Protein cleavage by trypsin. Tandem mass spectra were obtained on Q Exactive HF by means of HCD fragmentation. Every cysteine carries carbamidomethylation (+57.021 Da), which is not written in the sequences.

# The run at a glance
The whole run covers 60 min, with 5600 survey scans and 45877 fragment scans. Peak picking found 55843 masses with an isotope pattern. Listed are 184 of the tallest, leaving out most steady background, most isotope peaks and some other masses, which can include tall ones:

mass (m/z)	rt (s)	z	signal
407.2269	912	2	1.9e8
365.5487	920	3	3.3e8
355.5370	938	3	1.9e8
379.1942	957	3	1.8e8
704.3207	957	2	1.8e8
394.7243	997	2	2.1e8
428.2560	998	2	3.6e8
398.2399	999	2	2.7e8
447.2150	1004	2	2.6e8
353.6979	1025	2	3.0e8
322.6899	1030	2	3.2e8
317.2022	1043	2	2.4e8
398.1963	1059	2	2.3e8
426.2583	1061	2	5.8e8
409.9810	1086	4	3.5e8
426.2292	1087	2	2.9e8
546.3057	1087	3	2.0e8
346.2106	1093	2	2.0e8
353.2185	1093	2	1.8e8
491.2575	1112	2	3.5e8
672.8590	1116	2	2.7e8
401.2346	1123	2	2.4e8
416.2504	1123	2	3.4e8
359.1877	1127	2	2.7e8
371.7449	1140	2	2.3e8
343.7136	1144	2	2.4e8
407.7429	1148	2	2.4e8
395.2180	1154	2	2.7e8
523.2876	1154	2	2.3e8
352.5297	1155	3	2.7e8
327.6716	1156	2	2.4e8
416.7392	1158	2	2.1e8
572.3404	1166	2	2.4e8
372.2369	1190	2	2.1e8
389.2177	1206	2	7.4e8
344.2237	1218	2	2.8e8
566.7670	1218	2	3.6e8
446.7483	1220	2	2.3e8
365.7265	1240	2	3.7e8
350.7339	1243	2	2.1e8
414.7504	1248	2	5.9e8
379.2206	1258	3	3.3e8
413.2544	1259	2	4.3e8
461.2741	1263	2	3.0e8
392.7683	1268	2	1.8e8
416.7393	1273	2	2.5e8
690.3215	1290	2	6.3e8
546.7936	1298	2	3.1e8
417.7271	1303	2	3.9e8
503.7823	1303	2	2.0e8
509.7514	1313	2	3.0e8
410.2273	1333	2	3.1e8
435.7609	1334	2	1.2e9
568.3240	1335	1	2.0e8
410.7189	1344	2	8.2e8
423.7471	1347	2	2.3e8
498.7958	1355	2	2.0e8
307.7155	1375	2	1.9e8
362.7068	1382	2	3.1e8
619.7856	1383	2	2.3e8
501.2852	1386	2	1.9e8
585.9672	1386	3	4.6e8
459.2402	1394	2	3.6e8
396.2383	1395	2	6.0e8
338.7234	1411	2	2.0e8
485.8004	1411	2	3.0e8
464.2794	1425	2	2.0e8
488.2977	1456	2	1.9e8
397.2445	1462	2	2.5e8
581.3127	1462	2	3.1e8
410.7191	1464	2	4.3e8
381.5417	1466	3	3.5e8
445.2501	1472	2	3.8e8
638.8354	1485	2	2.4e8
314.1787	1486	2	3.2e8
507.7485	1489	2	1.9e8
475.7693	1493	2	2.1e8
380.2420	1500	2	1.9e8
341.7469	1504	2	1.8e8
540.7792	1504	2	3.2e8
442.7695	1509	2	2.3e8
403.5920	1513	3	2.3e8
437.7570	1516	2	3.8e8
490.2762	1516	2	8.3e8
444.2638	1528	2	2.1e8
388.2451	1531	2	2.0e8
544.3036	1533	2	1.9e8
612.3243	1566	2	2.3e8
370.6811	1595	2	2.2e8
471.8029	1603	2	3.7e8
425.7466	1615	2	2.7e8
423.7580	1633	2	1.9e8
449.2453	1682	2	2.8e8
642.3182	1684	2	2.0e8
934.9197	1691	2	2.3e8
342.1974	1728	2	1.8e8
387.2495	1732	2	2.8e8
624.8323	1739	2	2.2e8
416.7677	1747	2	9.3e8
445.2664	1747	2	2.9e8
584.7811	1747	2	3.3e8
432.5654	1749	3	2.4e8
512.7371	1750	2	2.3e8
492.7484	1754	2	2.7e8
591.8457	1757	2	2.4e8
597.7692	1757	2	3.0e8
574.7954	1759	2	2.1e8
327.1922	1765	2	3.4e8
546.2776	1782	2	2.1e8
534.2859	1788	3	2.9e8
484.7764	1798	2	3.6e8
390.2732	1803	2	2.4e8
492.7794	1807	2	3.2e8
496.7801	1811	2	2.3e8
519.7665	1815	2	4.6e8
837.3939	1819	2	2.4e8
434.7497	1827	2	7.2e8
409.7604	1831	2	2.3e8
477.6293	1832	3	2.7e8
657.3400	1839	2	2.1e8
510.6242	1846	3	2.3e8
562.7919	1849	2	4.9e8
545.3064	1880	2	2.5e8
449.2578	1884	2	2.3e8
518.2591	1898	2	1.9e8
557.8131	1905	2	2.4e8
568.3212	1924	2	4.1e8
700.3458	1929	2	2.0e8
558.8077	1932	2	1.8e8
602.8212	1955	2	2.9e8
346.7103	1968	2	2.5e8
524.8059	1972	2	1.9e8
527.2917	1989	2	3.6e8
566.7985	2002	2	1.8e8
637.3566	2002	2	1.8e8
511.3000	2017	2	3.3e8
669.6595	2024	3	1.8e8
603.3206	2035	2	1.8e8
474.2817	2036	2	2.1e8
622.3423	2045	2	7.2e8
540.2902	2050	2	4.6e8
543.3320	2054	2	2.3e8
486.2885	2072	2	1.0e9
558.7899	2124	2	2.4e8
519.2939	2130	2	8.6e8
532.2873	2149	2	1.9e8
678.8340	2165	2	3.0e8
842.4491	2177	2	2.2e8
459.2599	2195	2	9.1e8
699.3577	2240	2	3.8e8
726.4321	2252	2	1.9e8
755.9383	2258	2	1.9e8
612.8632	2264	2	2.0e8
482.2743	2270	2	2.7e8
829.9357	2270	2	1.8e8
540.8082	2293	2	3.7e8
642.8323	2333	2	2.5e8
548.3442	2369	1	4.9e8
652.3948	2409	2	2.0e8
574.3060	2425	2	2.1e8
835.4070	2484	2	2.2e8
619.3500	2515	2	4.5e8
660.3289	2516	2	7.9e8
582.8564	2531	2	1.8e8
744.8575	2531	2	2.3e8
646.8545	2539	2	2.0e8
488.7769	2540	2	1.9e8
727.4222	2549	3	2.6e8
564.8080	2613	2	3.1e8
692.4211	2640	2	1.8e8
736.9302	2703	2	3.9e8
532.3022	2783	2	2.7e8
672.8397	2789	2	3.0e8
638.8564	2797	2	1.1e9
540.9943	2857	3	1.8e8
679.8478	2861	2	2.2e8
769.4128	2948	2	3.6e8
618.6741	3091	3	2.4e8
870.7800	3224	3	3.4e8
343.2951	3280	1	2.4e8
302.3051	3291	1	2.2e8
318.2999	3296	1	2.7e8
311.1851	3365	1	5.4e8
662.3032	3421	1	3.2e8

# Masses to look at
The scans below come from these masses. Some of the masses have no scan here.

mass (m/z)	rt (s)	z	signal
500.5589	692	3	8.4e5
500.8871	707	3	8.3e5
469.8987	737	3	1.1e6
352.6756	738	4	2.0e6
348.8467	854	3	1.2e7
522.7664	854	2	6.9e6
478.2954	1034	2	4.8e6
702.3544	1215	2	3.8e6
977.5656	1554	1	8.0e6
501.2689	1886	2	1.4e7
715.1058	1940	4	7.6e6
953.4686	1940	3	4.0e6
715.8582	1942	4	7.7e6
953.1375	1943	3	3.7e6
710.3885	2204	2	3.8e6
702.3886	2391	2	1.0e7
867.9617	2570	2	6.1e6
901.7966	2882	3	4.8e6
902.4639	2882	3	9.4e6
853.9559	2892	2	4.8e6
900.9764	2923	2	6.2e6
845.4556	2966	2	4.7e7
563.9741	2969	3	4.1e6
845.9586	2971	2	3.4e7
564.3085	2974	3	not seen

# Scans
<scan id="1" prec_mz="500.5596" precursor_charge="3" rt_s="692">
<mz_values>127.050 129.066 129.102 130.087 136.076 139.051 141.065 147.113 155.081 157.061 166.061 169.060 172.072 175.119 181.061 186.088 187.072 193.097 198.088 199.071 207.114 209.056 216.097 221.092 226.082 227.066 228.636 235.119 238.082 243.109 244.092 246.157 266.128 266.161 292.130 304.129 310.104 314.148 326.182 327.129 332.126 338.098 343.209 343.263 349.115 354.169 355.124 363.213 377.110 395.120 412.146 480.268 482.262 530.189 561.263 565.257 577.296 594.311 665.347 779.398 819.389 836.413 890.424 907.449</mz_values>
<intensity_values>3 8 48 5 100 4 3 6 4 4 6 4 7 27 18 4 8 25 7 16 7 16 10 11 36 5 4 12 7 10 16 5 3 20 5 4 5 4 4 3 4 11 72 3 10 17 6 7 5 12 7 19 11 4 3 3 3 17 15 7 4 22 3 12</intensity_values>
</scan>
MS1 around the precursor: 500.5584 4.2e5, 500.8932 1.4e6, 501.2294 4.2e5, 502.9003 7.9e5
Putative IDs:
- ENEGYAGNANHPAR (confident, 99%)
Labelled peaks: 129.066 int. AG, 136.076 immonium Y, 169.060 int. EG-H2O, 172.072 int. GN, 175.119 y1, 186.088 int. NA, 187.072 int. EG, 193.097 int. GY-CO, 216.097 a2, 221.092 int. GY, 226.082 b2-H2O, 227.066 b2-NH3, 235.119 int. HP, 243.109 int. AGN, 244.092 b2, 246.157 y2, 292.130 int. GYA, 314.148 int. AGNA, 326.182 y3-NH3, 343.209 y3, 355.124 b3-H2O, 412.146 b4-H2O, 480.268 y4, 594.311 y5, 665.347 y6, 779.398 y7, 819.389 y8-NH3, 836.413 y8, 890.424 y9-NH3, 907.449 y9

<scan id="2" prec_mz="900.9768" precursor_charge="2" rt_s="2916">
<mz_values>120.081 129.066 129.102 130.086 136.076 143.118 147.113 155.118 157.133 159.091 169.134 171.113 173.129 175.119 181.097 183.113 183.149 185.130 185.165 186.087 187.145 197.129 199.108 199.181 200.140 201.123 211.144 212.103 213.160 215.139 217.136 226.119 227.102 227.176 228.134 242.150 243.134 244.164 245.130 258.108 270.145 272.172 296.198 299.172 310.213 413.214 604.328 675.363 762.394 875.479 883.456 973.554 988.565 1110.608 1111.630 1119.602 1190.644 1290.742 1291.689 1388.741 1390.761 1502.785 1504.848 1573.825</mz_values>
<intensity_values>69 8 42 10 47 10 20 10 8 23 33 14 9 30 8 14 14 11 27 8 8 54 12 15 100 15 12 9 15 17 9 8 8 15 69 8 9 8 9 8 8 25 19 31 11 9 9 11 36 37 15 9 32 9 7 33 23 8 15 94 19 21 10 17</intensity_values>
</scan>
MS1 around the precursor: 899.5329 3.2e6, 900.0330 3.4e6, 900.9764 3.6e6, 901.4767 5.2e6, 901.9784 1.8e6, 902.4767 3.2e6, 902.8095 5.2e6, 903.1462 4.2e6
Putative IDs:
- NIANPTAMLLSAANMLR (confident, 99%)
Labelled peaks: 157.133 int. IA-CO, 171.113 int. PT-CO, 173.129 int. LS-CO, 175.119 y1, 181.097 int. PT-H2O, 183.113 int. LS-H2O, 185.130 int. IA, 186.087 int. AN, 199.108 int. PT, 199.181 int. LL-CO, 200.140 a2, 201.123 int. LS, 212.103 int. NP, 217.136 int. ML-CO, 227.176 int. LL, 228.134 b2, 245.130 int. ML, 270.145 int. PTA, 299.172 b3, 413.214 b4, 604.328 y5, 675.363 y6, 762.394 y7, 875.479 y8, 988.565 y9, 1119.602 y10, 1190.644 y11, 1291.689 y12, 1388.741 y13, 1502.785 y14, 1573.825 y15

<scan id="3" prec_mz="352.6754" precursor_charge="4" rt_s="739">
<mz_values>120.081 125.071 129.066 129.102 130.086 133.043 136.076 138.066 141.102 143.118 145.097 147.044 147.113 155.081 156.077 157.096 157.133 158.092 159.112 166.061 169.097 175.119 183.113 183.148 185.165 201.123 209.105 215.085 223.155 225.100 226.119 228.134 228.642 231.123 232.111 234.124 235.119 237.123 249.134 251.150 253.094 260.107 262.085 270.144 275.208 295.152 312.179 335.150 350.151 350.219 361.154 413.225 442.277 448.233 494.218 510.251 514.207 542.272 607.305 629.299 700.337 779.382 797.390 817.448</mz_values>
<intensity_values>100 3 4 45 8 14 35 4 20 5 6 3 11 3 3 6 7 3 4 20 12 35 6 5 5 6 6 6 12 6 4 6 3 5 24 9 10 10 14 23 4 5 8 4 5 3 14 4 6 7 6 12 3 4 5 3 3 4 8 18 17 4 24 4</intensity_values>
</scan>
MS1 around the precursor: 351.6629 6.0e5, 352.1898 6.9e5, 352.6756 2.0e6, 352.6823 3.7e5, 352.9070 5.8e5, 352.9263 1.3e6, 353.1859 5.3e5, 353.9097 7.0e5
Putative IDs:
- TCVLHPASETHR (confident, 99%)
Labelled peaks: 133.043 immonium C(cam), 158.092 y1-NH3, 175.119 y1, 262.085 b2, 295.152 y2-NH3, 312.179 y2, 350.219 int. VLH, 361.154 b3, 413.225 y3, 510.251 int. CVLH, 542.272 y4, 629.299 y5, 700.337 y6, 779.382 b7, 797.390 y7

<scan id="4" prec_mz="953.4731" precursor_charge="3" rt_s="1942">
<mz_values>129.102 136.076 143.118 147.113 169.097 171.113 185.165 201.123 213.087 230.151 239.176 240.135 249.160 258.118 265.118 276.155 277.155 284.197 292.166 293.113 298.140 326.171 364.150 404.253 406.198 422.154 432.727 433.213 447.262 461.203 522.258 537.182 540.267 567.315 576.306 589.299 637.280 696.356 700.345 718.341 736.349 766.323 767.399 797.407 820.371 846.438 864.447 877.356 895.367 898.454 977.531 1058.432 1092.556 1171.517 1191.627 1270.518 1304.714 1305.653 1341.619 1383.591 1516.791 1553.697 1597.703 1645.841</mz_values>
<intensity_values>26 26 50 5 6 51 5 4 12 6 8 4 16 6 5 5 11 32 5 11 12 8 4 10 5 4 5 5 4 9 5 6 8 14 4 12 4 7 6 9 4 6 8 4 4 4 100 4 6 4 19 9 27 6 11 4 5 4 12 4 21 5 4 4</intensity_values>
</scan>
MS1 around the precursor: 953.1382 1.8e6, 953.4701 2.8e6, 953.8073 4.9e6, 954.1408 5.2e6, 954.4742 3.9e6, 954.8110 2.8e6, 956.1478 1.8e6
Putative IDs:
- AVIYEEDYTKEPDLVDIPAEYKEK selected as M+1 (confident, 99%)
Labelled peaks: 129.102 y1-H2O, 136.076 immonium Y, 143.118 a2, 147.113 y1, 169.097 int. PA, 171.113 b2, 213.087 int. PD, 230.151 int. TK, 249.160 int. IY-CO, 265.118 int. YT, 276.155 y2, 277.155 int. IY, 284.197 b3, 292.166 int. YK, 293.113 int. YE, 298.140 int. PAE, 326.171 int. PDL, 364.150 int. AEY, 404.253 y3, 406.198 int. IYE, 422.154 int. YEE, 432.727 y7++, 447.262 b4, 461.203 int. PAEY, 522.258 int. YTKE, 537.182 int. YEED, 540.267 int. PDLVD, 567.315 y4, 576.306 b5, 589.299 int. PAEYK, 696.356 y5, 718.341 int. PAEYKE, 767.399 y6, 820.371 b7, 846.438 y7-H2O, 864.447 y7, 977.531 y8, 1092.556 y9, 1191.627 y10, 1304.714 y11, 1341.619 b11, 1516.791 y13, 1553.697 b13, 1645.841 y14

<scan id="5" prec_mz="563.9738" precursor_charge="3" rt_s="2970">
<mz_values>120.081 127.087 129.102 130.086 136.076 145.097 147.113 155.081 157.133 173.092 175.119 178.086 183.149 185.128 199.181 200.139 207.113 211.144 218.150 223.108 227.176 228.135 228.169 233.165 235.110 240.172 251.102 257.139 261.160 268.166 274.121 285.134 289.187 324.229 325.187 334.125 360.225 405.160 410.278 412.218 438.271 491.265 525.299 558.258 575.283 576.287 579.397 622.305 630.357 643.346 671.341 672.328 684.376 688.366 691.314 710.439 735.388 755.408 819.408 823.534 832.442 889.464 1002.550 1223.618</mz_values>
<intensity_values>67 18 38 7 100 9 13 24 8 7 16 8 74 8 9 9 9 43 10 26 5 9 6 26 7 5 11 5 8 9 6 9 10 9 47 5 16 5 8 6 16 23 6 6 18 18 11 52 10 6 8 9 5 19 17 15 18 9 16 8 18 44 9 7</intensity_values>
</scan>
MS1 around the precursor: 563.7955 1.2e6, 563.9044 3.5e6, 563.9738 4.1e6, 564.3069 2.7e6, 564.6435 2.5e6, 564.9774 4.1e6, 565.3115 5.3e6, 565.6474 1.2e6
Putative IDs:
- YSPLNILGPIMMAAAK (confident, 99%)
Labelled peaks: 129.102 y1-H2O, 130.086 y1-NH3, 136.076 immonium Y, 145.097 y3++, 147.113 y1, 200.139 y2-H2O, 218.150 y2, 223.108 a2, 251.102 b2, 268.166 int. LGP, 274.121 int. MAA, 289.187 y3, 325.187 int. PLN, 334.125 int. MMA, 360.225 y4, 405.160 int. MMAA, 412.218 int. SPLN, 438.271 int. PLNI, 491.265 y5, 558.258 b5-NH3, 575.283 b5, 622.305 y6, 671.341 b6-NH3, 688.366 b6, 735.388 y7, 755.408 y15-NH3++, 832.442 y8, 889.464 y9, 1002.550 y10

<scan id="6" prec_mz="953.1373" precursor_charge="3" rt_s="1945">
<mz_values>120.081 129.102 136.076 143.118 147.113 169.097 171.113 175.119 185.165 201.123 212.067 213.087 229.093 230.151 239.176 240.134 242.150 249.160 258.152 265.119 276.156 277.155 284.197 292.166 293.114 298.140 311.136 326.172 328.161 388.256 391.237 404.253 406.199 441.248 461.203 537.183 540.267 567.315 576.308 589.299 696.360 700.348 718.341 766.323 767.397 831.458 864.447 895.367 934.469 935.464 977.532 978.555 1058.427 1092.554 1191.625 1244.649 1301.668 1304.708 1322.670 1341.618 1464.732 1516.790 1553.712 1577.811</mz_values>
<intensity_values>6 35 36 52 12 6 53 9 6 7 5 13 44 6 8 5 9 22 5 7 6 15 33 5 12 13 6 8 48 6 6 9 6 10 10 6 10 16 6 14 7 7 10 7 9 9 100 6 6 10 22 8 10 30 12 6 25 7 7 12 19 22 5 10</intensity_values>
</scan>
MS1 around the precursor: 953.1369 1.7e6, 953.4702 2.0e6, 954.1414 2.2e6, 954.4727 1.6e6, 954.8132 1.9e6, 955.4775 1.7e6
Putative IDs:
- AVIYEEDYTKEPDLVDIPAEYKEK (confident, 99%)
Labelled peaks: 129.102 y1-H2O, 136.076 immonium Y, 143.118 a2, 147.113 y1, 169.097 int. PA, 171.113 b2, 213.087 int. PD, 230.151 int. TK, 249.160 int. IY-CO, 265.119 int. YT, 276.156 y2, 277.155 int. IY, 284.197 b3, 292.166 int. YK, 293.114 int. YE, 298.140 int. PAE, 326.172 int. PDL, 404.253 y3, 406.199 int. IYE, 461.203 int. PAEY, 537.183 int. YEED, 540.267 int. PDLVD, 567.315 y4, 576.308 b5, 589.299 int. PAEYK, 696.360 y5, 718.341 int. PAEYKE, 767.397 y6, 864.447 y7, 977.532 y8, 1092.554 y9, 1191.625 y10, 1304.708 y11, 1341.618 b11, 1516.790 y13, 1553.712 b13

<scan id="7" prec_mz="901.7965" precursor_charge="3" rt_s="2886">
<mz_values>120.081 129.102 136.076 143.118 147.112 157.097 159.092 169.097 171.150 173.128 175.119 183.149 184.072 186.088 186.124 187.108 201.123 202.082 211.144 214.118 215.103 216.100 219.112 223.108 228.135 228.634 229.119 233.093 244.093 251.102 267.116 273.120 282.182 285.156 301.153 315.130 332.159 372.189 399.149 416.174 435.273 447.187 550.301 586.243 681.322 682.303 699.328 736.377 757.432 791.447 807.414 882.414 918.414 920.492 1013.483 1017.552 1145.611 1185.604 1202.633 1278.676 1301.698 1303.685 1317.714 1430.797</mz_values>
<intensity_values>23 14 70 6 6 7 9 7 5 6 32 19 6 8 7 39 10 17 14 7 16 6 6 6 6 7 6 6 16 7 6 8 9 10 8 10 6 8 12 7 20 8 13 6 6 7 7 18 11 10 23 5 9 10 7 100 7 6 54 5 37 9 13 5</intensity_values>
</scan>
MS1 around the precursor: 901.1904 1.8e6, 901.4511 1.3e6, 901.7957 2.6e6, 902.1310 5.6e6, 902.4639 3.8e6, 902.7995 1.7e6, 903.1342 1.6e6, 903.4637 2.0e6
Putative IDs:
- QDATSTINSIASNVVGQPLAWDFIR (confident, 99%)
Labelled peaks: 120.081 immonium F, 129.102 int. VG-CO, 157.097 int. VG, 159.092 immonium W, 173.128 int. SI-CO, 175.119 y1, 183.149 int. PL-CO, 184.072 int. NS-H2O, 186.088 int. GQ, 186.124 int. NV-CO, 201.123 int. SI, 202.082 int. NS, 211.144 int. PL, 214.118 int. NV, 216.100 a2, 228.135 int. IN, 244.093 b2, 273.120 int. ASN, 282.182 int. PLA, 285.156 int. VGQ, 301.153 int. SNV, 315.130 b3, 372.189 int. ASNV, 399.149 b4-NH3, 416.174 b4, 435.273 y3, 550.301 y4, 586.243 b6-H2O, 699.328 b7-H2O, 736.377 y5, 807.414 y6, 918.414 b9, 920.492 y7, 1013.483 b10-H2O, 1017.552 y8, 1145.611 y9, 1185.604 y10-NH3, 1202.633 y10, 1301.698 y11

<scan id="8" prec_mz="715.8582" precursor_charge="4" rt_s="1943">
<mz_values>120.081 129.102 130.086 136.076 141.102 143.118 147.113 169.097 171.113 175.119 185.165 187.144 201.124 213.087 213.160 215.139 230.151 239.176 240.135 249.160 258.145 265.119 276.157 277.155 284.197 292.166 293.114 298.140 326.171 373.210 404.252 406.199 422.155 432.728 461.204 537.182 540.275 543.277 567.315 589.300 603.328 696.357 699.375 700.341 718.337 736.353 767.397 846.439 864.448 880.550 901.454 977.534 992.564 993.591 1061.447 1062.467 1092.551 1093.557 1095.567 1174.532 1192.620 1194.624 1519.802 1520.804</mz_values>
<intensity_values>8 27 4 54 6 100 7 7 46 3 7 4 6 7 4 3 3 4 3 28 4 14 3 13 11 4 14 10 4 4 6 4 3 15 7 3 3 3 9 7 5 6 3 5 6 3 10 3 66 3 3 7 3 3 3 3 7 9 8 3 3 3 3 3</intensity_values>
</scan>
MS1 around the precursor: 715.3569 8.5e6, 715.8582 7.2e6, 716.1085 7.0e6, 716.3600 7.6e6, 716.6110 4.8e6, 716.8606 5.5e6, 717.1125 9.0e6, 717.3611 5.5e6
Putative IDs:
- AVIYEEDYTKEPDLVDIPAEYKEK selected as M+3 (fairly confident, 90%)
Labelled peaks: 129.102 y1-H2O, 130.086 y1-NH3, 136.076 immonium Y, 141.102 int. PA-CO, 143.118 a2, 147.113 y1, 169.097 int. PA, 171.113 b2, 185.165 int. VI-CO, 213.087 int. PD, 213.160 int. VI, 230.151 int. TK, 249.160 int. IY-CO, 258.145 y2-H2O, 265.119 int. YT, 276.157 y2, 277.155 int. IY, 284.197 b3, 292.166 int. YK, 293.114 int. YE, 298.140 int. PAE, 326.171 int. PDL, 404.252 y3, 406.199 int. IYE, 422.155 int. YEE, 432.728 y7++, 461.204 int. PAEY, 537.182 int. YEED, 567.315 y4, 589.300 int. PAEYK, 696.357 y5, 718.337 int. PAEYKE, 767.397 y6, 846.439 y7-H2O, 864.448 y7, 977.534 y8, 1092.551 y9, 1093.557 y9 M+1

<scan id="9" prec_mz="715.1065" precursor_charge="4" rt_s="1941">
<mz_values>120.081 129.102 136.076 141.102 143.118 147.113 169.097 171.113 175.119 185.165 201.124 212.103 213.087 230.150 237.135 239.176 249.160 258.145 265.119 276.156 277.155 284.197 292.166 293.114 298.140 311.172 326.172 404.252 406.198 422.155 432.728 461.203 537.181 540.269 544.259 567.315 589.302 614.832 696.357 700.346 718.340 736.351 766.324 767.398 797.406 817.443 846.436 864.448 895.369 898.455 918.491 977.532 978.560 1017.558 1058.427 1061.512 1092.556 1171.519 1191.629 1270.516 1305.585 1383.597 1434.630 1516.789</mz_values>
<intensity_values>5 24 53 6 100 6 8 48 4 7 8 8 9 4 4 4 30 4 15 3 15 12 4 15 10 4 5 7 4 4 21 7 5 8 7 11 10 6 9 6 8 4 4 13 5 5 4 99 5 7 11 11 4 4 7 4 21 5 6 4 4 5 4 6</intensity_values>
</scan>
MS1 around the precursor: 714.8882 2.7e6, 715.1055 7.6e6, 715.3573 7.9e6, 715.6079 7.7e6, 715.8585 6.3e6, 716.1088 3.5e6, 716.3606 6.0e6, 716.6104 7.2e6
Same neutral mass as scan 6, at another charge and at about the same time. The peaks in common include scan 6's y4, y5, y6, y7, y8, y9, y10 and y13.
Putative IDs:
- AVIYEEDYTKEPDLVDIPAEYKEK (confident, 99%)
Labelled peaks: 129.102 y1-H2O, 136.076 immonium Y, 141.102 int. PA-CO, 143.118 a2, 147.113 y1, 169.097 int. PA, 171.113 b2, 213.087 int. PD, 230.150 int. TK, 249.160 int. IY-CO, 258.145 y2-H2O, 265.119 int. YT, 276.156 y2, 277.155 int. IY, 284.197 b3, 292.166 int. YK, 293.114 int. YE, 298.140 int. PAE, 326.172 int. PDL, 404.252 y3, 406.198 int. IYE, 422.155 int. YEE, 432.728 y7++, 461.203 int. PAEY, 537.181 int. YEED, 540.269 int. PDLVD, 567.315 y4, 589.302 int. PAEYK, 696.357 y5, 718.340 int. PAEYKE, 767.398 y6, 846.436 y7-H2O, 864.448 y7, 977.532 y8, 1092.556 y9, 1191.629 y10, 1516.789 y13

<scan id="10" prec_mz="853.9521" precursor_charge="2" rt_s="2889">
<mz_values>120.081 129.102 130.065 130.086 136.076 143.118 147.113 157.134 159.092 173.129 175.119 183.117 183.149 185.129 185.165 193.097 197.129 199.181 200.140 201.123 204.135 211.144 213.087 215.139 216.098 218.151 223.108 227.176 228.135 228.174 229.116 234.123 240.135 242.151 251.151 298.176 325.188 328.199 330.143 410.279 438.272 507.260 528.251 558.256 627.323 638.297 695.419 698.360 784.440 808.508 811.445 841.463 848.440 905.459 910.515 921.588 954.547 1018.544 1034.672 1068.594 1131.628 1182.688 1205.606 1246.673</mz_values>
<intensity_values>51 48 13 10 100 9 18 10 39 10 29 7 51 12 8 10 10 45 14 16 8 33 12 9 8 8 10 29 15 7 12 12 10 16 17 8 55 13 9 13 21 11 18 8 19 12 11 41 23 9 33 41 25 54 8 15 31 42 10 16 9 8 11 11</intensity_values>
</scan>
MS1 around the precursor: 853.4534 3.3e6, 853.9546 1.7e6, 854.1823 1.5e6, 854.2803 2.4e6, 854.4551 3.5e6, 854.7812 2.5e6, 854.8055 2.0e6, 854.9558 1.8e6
Putative IDs:
- YSPLNILGPIMM[+15.9949]AAAK selected as M+1 (leaning, 70%)
- YSPLN[+0.9840]ILGPIMM[+15.9949]AAAK (doubtful, 25%)
Labelled peaks, taking the likeliest candidate: 129.102 y1-H2O, 130.086 y1-NH3, 136.076 immonium Y, 147.113 y1, 200.140 y2-H2O, 201.123 y2-NH3, 218.151 y2, 223.108 a2, 298.176 int. SPL, 325.188 int. PLN, 330.143 b3-H2O, 438.272 int. PLNI, 507.260 y5, 558.256 b5-NH3, 638.297 y6, 784.440 y8-CH4SO, 841.463 y9-CH4SO, 848.440 y8, 905.459 y9, 954.547 y10-CH4SO, 1018.544 y10, 1131.628 y11

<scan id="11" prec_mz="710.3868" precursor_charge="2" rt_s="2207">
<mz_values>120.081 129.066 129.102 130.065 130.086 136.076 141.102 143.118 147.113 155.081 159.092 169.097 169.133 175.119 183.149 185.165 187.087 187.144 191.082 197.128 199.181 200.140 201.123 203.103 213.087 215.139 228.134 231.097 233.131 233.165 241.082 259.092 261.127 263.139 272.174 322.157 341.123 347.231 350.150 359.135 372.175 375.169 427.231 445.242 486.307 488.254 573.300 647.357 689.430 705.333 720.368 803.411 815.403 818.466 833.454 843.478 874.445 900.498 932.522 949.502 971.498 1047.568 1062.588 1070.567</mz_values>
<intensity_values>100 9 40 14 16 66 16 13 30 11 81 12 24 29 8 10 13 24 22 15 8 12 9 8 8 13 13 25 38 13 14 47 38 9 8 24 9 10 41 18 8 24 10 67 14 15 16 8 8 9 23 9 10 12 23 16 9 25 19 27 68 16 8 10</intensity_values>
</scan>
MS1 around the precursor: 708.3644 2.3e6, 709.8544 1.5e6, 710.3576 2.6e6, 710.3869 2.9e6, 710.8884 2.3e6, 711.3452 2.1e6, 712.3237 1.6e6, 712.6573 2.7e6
Putative IDs:
- M[+15.9949]LNIVIFGAPGSGK (confident, 99%)
Labelled peaks: 120.081 immonium F, 129.102 y1-H2O, 130.086 y1-NH3, 147.113 y1, 197.128 b2-CH4SO, 233.131 a2, 261.127 b2, 375.169 b3, 427.231 y5-H2O, 445.242 y5, 488.254 b4, 573.300 y7, 720.368 y8, 833.454 y9, 932.522 y10

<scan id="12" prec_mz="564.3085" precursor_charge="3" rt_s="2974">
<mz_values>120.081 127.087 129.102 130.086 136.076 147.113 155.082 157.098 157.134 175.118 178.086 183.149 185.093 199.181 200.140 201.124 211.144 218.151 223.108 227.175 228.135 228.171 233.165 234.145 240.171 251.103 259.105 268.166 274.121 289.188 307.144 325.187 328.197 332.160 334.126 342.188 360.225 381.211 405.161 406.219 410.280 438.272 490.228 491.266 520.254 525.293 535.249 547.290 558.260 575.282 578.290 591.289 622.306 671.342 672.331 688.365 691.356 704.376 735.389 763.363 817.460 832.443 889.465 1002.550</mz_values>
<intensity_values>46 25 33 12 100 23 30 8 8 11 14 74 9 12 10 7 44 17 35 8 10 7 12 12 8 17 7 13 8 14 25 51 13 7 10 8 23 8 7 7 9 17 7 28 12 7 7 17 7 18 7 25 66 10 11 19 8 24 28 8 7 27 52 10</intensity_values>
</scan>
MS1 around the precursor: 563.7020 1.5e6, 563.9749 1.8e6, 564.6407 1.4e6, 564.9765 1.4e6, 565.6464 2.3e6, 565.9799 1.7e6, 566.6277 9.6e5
Putative IDs:
- YSPLNILGPIMMAAAK selected as M+1 (confident, 99%)
Labelled peaks: 127.087 int. GP-CO, 129.102 y1-H2O, 130.086 y1-NH3, 136.076 immonium Y, 147.113 y1, 155.082 int. GP, 157.098 int. SP-CO, 183.149 int. PL-CO, 185.093 int. SP, 199.181 int. IL-CO, 200.140 y2-H2O, 201.124 y2-NH3, 211.144 int. PL, 218.151 y2, 223.108 a2, 227.175 int. IL, 228.135 int. LN, 251.103 b2, 268.166 int. LGP, 274.121 int. MAA, 289.188 y3, 325.187 int. PLN, 334.126 int. MMA, 342.188 int. PIM, 360.225 y4, 405.161 int. MMAA, 438.272 int. PLNI, 491.266 y5, 547.290 a5, 558.260 b5-NH3, 575.282 b5, 622.306 y6, 671.342 b6-NH3, 688.365 b6, 735.389 y7, 832.443 y8, 889.465 y9, 1002.550 y10

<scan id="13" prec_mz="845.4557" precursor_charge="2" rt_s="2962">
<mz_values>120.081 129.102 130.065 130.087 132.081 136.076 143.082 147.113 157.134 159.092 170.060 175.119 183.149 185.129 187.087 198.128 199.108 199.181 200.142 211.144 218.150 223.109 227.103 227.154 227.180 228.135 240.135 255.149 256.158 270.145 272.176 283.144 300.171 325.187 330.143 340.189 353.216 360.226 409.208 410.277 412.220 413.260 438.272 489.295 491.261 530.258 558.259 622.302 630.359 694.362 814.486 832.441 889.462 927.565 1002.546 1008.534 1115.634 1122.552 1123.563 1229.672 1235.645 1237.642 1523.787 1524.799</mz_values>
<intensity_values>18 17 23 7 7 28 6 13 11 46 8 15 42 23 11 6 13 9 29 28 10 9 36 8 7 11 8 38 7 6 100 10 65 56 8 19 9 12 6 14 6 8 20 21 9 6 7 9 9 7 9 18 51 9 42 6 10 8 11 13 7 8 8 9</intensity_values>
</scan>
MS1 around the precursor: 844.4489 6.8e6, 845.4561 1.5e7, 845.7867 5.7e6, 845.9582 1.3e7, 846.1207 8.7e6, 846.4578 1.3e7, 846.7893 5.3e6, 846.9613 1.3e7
The same neutral mass as scan 5, at another charge and at about the same time. Recurring here: scan 5's y1, y2, y4, y5, y6, y8, y9 and y10.
Putative IDs:
- YSPLNILGPIMMAAAK (confident, 99%)
Labelled peaks: 129.102 y1-H2O, 130.087 y1-NH3, 136.076 immonium Y, 147.113 y1, 218.150 y2, 223.109 a2, 325.187 int. PLN, 330.143 b3-H2O, 360.226 y4, 412.220 int. SPLN, 438.272 int. PLNI, 491.261 y5, 558.259 b5-NH3, 622.302 y6, 832.441 y8, 889.462 y9, 1002.546 y10, 1115.634 y11, 1229.672 y12

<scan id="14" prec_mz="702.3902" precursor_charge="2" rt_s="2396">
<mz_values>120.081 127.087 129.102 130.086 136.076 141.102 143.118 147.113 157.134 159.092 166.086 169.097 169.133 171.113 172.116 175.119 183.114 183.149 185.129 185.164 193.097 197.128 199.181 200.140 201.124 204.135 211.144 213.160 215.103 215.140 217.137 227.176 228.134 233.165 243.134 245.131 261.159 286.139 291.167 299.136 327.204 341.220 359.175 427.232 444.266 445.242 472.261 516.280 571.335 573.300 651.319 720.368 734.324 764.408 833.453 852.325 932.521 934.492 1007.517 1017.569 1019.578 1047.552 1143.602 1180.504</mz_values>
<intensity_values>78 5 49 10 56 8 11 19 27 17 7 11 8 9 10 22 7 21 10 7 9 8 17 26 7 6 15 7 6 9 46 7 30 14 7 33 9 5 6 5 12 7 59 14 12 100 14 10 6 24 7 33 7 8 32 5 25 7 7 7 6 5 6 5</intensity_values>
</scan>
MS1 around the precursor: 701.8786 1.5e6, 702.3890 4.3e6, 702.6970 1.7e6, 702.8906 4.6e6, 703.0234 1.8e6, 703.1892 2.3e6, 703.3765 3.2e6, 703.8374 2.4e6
Compared with scan 11, the neutral mass is about 15.99 Da lighter. Shared peaks include that scan's y1, y5, y7, y8, y9 and y10. Moved by the same mass: that scan's b2 to 245.131, b3 to 359.175, b4 to 472.261.
Putative IDs:
- MLNIVIFGAPGSGK (confident, 99%)
Labelled peaks: 120.081 immonium F, 129.102 y1-H2O, 130.086 y1-NH3, 141.102 int. AP-CO, 147.113 y1, 169.097 int. AP, 185.164 int. IV-CO, 200.140 int. LN-CO, 204.135 y2, 213.160 int. IV, 217.137 a2, 228.134 int. LN, 233.165 int. IF-CO, 245.131 b2, 261.159 int. IF, 291.167 y3, 299.136 int. PGSG, 327.204 int. NIV, 341.220 int. LNI, 359.175 b3, 427.232 y5-H2O, 444.266 a4, 445.242 y5, 472.261 b4, 516.280 y6, 573.300 y7, 720.368 y8, 833.453 y9, 932.521 y10

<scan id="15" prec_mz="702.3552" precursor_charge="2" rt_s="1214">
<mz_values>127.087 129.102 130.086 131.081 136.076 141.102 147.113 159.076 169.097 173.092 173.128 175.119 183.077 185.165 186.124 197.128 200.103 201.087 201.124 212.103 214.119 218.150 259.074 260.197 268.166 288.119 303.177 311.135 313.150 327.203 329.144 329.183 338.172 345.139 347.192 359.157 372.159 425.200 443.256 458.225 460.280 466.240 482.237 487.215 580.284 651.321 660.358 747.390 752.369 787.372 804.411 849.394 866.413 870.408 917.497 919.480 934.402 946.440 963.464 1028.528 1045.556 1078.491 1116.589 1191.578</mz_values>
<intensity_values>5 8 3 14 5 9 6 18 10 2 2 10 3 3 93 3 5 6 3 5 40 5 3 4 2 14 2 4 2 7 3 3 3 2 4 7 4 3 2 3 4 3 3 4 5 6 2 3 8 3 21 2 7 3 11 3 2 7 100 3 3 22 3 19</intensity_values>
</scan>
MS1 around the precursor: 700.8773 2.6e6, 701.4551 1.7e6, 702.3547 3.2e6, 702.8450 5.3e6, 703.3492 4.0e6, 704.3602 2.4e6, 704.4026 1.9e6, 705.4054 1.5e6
Putative IDs:
- SAEAQIGSAEIEAK (confident, 99%)
Labelled peaks: 129.102 y1-H2O, 130.086 y1-NH3, 131.081 a2, 147.113 y1, 159.076 b2, 201.124 y2-NH3, 218.150 y2, 288.119 b3, 311.135 int. EAQ-H2O, 329.144 int. EAQ, 329.183 y3-H2O, 345.139 int. GSAE, 347.192 y3, 359.157 b4, 460.280 y4, 487.215 b5, 660.358 y6, 747.390 y7, 804.411 y8, 917.497 y9, 1028.528 y10-NH3, 1045.556 y10, 1116.589 y11

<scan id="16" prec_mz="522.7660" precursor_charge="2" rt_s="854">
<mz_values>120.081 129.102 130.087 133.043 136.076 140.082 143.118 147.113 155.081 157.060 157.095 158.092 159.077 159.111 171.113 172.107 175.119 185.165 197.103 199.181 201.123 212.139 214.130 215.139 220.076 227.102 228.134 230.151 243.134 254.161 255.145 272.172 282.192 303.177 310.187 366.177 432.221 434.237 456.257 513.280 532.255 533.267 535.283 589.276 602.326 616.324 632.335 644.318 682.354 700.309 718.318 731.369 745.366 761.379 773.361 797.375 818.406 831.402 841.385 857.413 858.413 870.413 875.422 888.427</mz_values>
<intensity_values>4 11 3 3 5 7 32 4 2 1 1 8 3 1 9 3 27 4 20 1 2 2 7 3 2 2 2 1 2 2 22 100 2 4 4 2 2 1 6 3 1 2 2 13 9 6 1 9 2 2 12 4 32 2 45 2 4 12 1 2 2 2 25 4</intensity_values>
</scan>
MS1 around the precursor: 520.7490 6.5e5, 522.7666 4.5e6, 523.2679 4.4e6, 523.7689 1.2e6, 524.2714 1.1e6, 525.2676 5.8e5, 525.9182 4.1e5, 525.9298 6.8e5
Putative IDs:
- GRIEGMEPR (confident, 99%)
Labelled peaks: 158.092 y1-NH3, 175.119 y1, 197.103 b2-NH3, 214.130 b2, 215.139 int. IE-CO, 227.102 int. EP, 243.134 int. IE, 254.161 y2-H2O, 255.145 y2-NH3, 272.172 y2, 310.187 b3-NH3, 456.257 b4, 513.280 b5, 532.255 y4, 589.276 y5, 616.324 a6, 644.318 b6, 700.309 y6-H2O, 718.318 y6, 745.366 a7, 773.361 b7, 831.402 y7, 870.413 b8

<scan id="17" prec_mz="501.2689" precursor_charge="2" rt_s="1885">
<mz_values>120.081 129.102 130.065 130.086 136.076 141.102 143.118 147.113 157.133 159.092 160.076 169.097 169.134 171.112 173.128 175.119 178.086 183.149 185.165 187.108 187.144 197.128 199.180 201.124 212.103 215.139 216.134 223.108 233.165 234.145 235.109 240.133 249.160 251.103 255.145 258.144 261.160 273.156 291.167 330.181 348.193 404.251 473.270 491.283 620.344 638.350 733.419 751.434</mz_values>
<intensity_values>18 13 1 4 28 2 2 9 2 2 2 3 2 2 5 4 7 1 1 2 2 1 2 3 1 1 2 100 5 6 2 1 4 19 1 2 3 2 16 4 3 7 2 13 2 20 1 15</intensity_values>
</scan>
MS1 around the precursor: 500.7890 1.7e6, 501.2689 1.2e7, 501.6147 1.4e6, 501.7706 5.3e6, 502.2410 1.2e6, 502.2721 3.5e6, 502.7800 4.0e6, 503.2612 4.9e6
Putative IDs:
- SYIFSLGSK (confident, 99%)
Labelled peaks: 120.081 immonium F, 129.102 y1-H2O, 130.086 y1-NH3, 136.076 immonium Y, 143.118 int. LG-CO, 147.113 y1, 171.112 int. LG, 173.128 int. SL-CO, 201.124 int. SL, 216.134 y2-H2O, 223.108 a2, 233.165 int. IF-CO, 234.145 y2, 235.109 int. FS, 240.133 int. SLG-H2O, 251.103 b2, 258.144 int. SLG, 261.160 int. IF, 273.156 y3-H2O, 291.167 y3, 330.181 int. IFS-H2O, 348.193 int. IFS, 404.251 y4, 473.270 y5-H2O, 491.283 y5, 620.344 y6-H2O, 638.350 y6, 733.419 y7-H2O, 751.434 y7

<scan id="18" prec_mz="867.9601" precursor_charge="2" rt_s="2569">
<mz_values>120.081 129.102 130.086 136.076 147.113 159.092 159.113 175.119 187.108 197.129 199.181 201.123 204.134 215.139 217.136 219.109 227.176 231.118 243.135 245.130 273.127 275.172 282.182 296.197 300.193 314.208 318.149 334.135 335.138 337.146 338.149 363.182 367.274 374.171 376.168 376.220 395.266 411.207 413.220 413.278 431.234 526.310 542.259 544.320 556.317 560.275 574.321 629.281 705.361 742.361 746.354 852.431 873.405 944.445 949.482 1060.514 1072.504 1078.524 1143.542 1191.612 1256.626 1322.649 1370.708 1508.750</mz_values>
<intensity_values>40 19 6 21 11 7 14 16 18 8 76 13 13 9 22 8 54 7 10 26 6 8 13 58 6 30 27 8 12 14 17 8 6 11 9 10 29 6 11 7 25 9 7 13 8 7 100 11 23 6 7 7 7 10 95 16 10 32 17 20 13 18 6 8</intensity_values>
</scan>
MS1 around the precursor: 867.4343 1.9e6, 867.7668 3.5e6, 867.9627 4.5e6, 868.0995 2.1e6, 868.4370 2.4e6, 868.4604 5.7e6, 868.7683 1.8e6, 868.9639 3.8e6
Putative IDs:
- IISVMIEPFMPTTAGK (confident, 99%)
Labelled peaks: 120.081 immonium F, 129.102 y1-H2O, 130.086 y1-NH3, 147.113 y1, 187.108 y2-NH3, 199.181 a2, 201.123 int. IS, 204.134 y2, 215.139 int. IE-CO, 217.136 int. MI-CO, 227.176 b2, 231.118 int. VM, 243.135 int. IE, 245.130 int. MI, 275.172 y3, 282.182 int. ISV-H2O, 296.197 b3-H2O, 300.193 int. ISV, 314.208 b3, 318.149 int. SVM, 374.171 int. EPF, 376.168 int. PFM, 376.220 y4, 395.266 b4-H2O, 413.278 b4, 431.234 int. ISVM, 526.310 b5-H2O, 544.320 b5, 574.321 y6, 705.361 y7, 852.431 y8, 949.482 y9, 1060.514 y10-H2O, 1078.524 y10, 1191.612 y11, 1322.649 y12, 1508.750 y14

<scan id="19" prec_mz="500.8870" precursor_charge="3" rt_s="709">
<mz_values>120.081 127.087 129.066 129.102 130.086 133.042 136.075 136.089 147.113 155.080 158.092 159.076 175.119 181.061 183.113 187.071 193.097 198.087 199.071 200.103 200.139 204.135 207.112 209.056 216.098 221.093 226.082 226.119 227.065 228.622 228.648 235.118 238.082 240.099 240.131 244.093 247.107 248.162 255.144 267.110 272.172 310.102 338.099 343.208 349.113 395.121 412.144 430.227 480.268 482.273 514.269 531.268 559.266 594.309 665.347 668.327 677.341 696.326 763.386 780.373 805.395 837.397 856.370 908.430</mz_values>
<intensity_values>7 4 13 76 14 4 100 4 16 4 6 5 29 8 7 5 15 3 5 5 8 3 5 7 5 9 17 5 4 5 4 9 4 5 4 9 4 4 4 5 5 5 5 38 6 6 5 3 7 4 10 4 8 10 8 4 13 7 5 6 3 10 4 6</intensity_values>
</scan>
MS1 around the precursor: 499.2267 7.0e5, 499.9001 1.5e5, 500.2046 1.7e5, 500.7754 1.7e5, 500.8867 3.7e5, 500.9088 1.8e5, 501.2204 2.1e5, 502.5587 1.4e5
Relative to scan 1, this peptide measures about 0.98 Da heavier. Recurring here: scan 1's b2, y1, y3, y4, y5 and y6. Shifted by that mass: that scan's y7 to 780.373, y8 to 837.397, y9 to 908.430.
Putative IDs:
- ENEGYAGN[+0.9840]ANHPAR (confident, 98%)
Labelled peaks: 129.066 int. AG, 136.075 immonium Y, 158.092 y1-NH3, 159.076 int. EG-CO, 175.119 y1, 187.071 int. EG, 193.097 int. GY-CO, 216.098 a2, 221.093 int. GY, 226.082 b2-H2O, 227.065 b2-NH3, 235.118 int. HP, 244.093 b2, 343.208 y3, 412.144 b4-H2O, 480.268 y4, 594.309 y5, 665.347 y6, 780.373 y7, 837.397 y8, 908.430 y9

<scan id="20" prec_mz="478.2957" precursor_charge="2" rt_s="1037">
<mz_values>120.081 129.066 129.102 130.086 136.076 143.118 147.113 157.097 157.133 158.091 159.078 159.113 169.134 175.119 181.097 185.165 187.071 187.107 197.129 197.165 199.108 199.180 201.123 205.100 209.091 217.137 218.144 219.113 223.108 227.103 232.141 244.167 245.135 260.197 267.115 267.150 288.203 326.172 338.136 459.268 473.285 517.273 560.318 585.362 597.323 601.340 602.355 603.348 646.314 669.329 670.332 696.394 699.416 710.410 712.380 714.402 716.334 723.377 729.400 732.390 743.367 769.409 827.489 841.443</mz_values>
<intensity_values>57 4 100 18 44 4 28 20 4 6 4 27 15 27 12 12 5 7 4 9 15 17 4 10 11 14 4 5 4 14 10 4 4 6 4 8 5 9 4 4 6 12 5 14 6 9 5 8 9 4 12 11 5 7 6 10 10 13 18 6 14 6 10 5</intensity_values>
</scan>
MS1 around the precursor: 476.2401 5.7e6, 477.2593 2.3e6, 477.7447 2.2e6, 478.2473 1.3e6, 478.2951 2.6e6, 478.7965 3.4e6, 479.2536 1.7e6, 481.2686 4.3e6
Putative IDs:
- KIEPEVLK (fairly confident, 90%)
Labelled peaks: 129.102 y1-H2O, 130.086 y1-NH3, 147.113 y1, 260.197 y2, 585.362 y5, 597.323 b5, 696.394 b6, 714.402 y6, 827.489 y7

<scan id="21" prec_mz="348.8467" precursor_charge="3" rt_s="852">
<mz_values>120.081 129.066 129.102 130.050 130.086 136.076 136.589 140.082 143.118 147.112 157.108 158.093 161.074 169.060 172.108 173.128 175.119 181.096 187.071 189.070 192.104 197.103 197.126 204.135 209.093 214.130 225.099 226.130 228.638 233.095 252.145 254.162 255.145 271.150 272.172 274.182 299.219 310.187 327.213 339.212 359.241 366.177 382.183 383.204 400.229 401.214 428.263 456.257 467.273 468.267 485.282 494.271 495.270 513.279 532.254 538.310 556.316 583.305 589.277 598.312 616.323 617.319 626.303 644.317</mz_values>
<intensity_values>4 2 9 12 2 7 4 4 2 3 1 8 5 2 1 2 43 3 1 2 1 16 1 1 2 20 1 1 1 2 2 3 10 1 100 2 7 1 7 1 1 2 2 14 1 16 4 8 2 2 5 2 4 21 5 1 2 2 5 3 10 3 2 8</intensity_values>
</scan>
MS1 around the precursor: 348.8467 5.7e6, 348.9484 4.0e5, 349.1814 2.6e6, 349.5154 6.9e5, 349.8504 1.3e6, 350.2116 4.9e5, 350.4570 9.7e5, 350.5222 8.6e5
Same neutral mass as scan 16, in a different charge state and at about the same time. The peaks in common include scan 16's b2, b4, b5, b6, y1, y2, y4 and y5.
Putative IDs:
- GRIEGMEPR (confident, 99%)
Labelled peaks: 136.589 y2++, 157.108 y1-H2O, 158.093 y1-NH3, 161.074 int. GM-CO, 169.060 int. EG-H2O, 175.119 y1, 187.071 int. EG, 189.070 int. GM, 192.104 y3-H2O++, 197.103 b2-NH3, 214.130 b2, 254.162 y2-H2O, 255.145 y2-NH3, 272.172 y2, 299.219 a3, 310.187 b3-NH3, 327.213 b3, 383.204 y3-H2O, 401.214 y3, 428.263 a4, 456.257 b4, 485.282 a5, 495.270 b5-H2O, 513.279 b5, 532.254 y4, 589.277 y5, 616.323 a6, 626.303 b6-H2O, 644.317 b6

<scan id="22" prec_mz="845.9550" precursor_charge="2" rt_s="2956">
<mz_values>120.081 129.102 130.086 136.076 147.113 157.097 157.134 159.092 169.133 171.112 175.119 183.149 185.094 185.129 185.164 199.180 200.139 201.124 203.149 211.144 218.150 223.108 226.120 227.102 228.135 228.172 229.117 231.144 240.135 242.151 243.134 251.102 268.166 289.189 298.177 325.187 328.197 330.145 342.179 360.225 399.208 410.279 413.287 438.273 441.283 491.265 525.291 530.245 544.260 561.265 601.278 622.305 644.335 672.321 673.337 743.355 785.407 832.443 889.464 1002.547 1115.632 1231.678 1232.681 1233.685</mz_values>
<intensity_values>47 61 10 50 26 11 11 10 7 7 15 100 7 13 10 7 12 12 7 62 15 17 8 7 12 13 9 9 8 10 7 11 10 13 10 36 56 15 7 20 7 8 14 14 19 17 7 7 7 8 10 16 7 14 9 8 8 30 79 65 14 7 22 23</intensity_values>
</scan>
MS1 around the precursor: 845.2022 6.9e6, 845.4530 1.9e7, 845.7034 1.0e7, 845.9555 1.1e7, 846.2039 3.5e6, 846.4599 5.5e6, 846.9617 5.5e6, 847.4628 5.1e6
Putative IDs:
- YSPLN[+0.9840]ILGPIMMAAAK (tentative, 50%)
- YSPLNILGPIMMAAAK selected as M+1 (tentative, 40%)
Labelled peaks, taking the likeliest candidate: 129.102 y1-H2O, 130.086 y1-NH3, 136.076 immonium Y, 147.113 y1, 200.139 y2-H2O, 201.124 y2-NH3, 218.150 y2, 223.108 a2, 251.102 b2, 268.166 int. LGP, 289.189 y3, 298.177 int. SPL, 330.145 b3-H2O, 360.225 y4, 399.208 int. GPIM, 491.265 y5, 544.260 int. PIMMA, 622.305 y6, 672.321 b6-NH3, 785.407 b7-NH3, 832.443 y8, 889.464 y9, 1002.547 y10, 1115.632 y11

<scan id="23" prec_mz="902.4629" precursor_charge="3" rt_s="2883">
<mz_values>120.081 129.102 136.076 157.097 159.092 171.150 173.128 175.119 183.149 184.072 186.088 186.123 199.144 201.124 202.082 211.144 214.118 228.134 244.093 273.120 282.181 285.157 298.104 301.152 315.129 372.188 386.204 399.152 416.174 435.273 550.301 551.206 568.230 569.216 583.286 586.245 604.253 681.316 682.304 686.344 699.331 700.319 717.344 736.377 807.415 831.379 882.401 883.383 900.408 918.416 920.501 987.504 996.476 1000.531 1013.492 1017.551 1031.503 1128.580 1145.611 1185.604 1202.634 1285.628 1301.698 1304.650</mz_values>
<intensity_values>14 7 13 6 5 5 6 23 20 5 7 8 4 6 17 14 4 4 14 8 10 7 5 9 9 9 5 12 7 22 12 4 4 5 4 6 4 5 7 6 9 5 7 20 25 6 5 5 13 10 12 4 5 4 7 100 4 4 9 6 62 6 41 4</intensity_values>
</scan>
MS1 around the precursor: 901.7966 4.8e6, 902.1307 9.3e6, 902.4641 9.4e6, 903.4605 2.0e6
Putative IDs:
- QDATSTINSIASNVVGQPLAWDFIR selected as M+2 (fairly confident, 95%)
Labelled peaks: 120.081 immonium F, 129.102 int. VG-CO, 157.097 int. VG, 159.092 immonium W, 171.150 int. VV-CO, 173.128 int. SI-CO, 175.119 y1, 183.149 int. PL-CO, 184.072 int. NS-H2O, 186.088 int. GQ, 186.123 int. NV-CO, 199.144 int. VV, 201.124 int. SI, 202.082 int. NS, 211.144 int. PL, 214.118 int. NV, 228.134 int. IN, 244.093 b2, 273.120 int. ASN, 282.181 int. PLA, 285.157 int. VGQ, 298.104 b3-NH3, 301.152 int. SNV, 315.129 b3, 372.188 int. ASNV, 386.204 int. NSIA, 399.152 b4-NH3, 416.174 b4, 435.273 y3, 550.301 y4, 583.286 int. PLAWD, 586.245 b6-H2O, 604.253 b6, 699.331 b7-H2O, 700.319 b7-NH3, 717.344 b7, 736.377 y5, 807.415 y6, 831.379 b8, 900.408 b9-H2O, 918.416 b9, 920.501 y7, 1000.531 y8-NH3, 1013.492 b10-H2O, 1017.551 y8, 1031.503 b10, 1128.580 y9-NH3, 1145.611 y9, 1185.604 y10-NH3, 1202.634 y10, 1301.698 y11

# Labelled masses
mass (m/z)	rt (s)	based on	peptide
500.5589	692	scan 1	ENEGYAGNANHPAR
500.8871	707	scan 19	ENEGYAGN[+0.9840]ANHPAR
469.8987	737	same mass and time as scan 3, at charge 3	TCVLHPASETHR
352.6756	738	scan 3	TCVLHPASETHR
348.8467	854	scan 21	GRIEGMEPR
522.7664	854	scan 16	GRIEGMEPR
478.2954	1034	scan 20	KIEPEVLK
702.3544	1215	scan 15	SAEAQIGSAEIEAK
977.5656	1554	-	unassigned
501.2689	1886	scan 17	SYIFSLGSK
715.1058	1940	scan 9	AVIYEEDYTKEPDLVDIPAEYKEK
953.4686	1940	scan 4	AVIYEEDYTKEPDLVDIPAEYKEK selected as M+1
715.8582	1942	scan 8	AVIYEEDYTKEPDLVDIPAEYKEK selected as M+3
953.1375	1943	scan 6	AVIYEEDYTKEPDLVDIPAEYKEK
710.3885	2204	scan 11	M[+15.9949]LNIVIFGAPGSGK
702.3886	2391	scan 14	MLNIVIFGAPGSGK
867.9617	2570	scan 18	IISVMIEPFMPTTAGK
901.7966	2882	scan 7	QDATSTINSIASNVVGQPLAWDFIR
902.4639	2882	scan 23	QDATSTINSIASNVVGQPLAWDFIR selected as M+2
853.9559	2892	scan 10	YSPLNILGPIMM[+15.9949]AAAK selected as M+1 (uncertain)
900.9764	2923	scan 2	NIANPTAMLLSAANMLR
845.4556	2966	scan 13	YSPLNILGPIMMAAAK
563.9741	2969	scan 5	YSPLNILGPIMMAAAK
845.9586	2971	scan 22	YSPLN[+0.9840]ILGPIMMAAAK (uncertain)
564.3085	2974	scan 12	YSPLNILGPIMMAAAK selected as M+1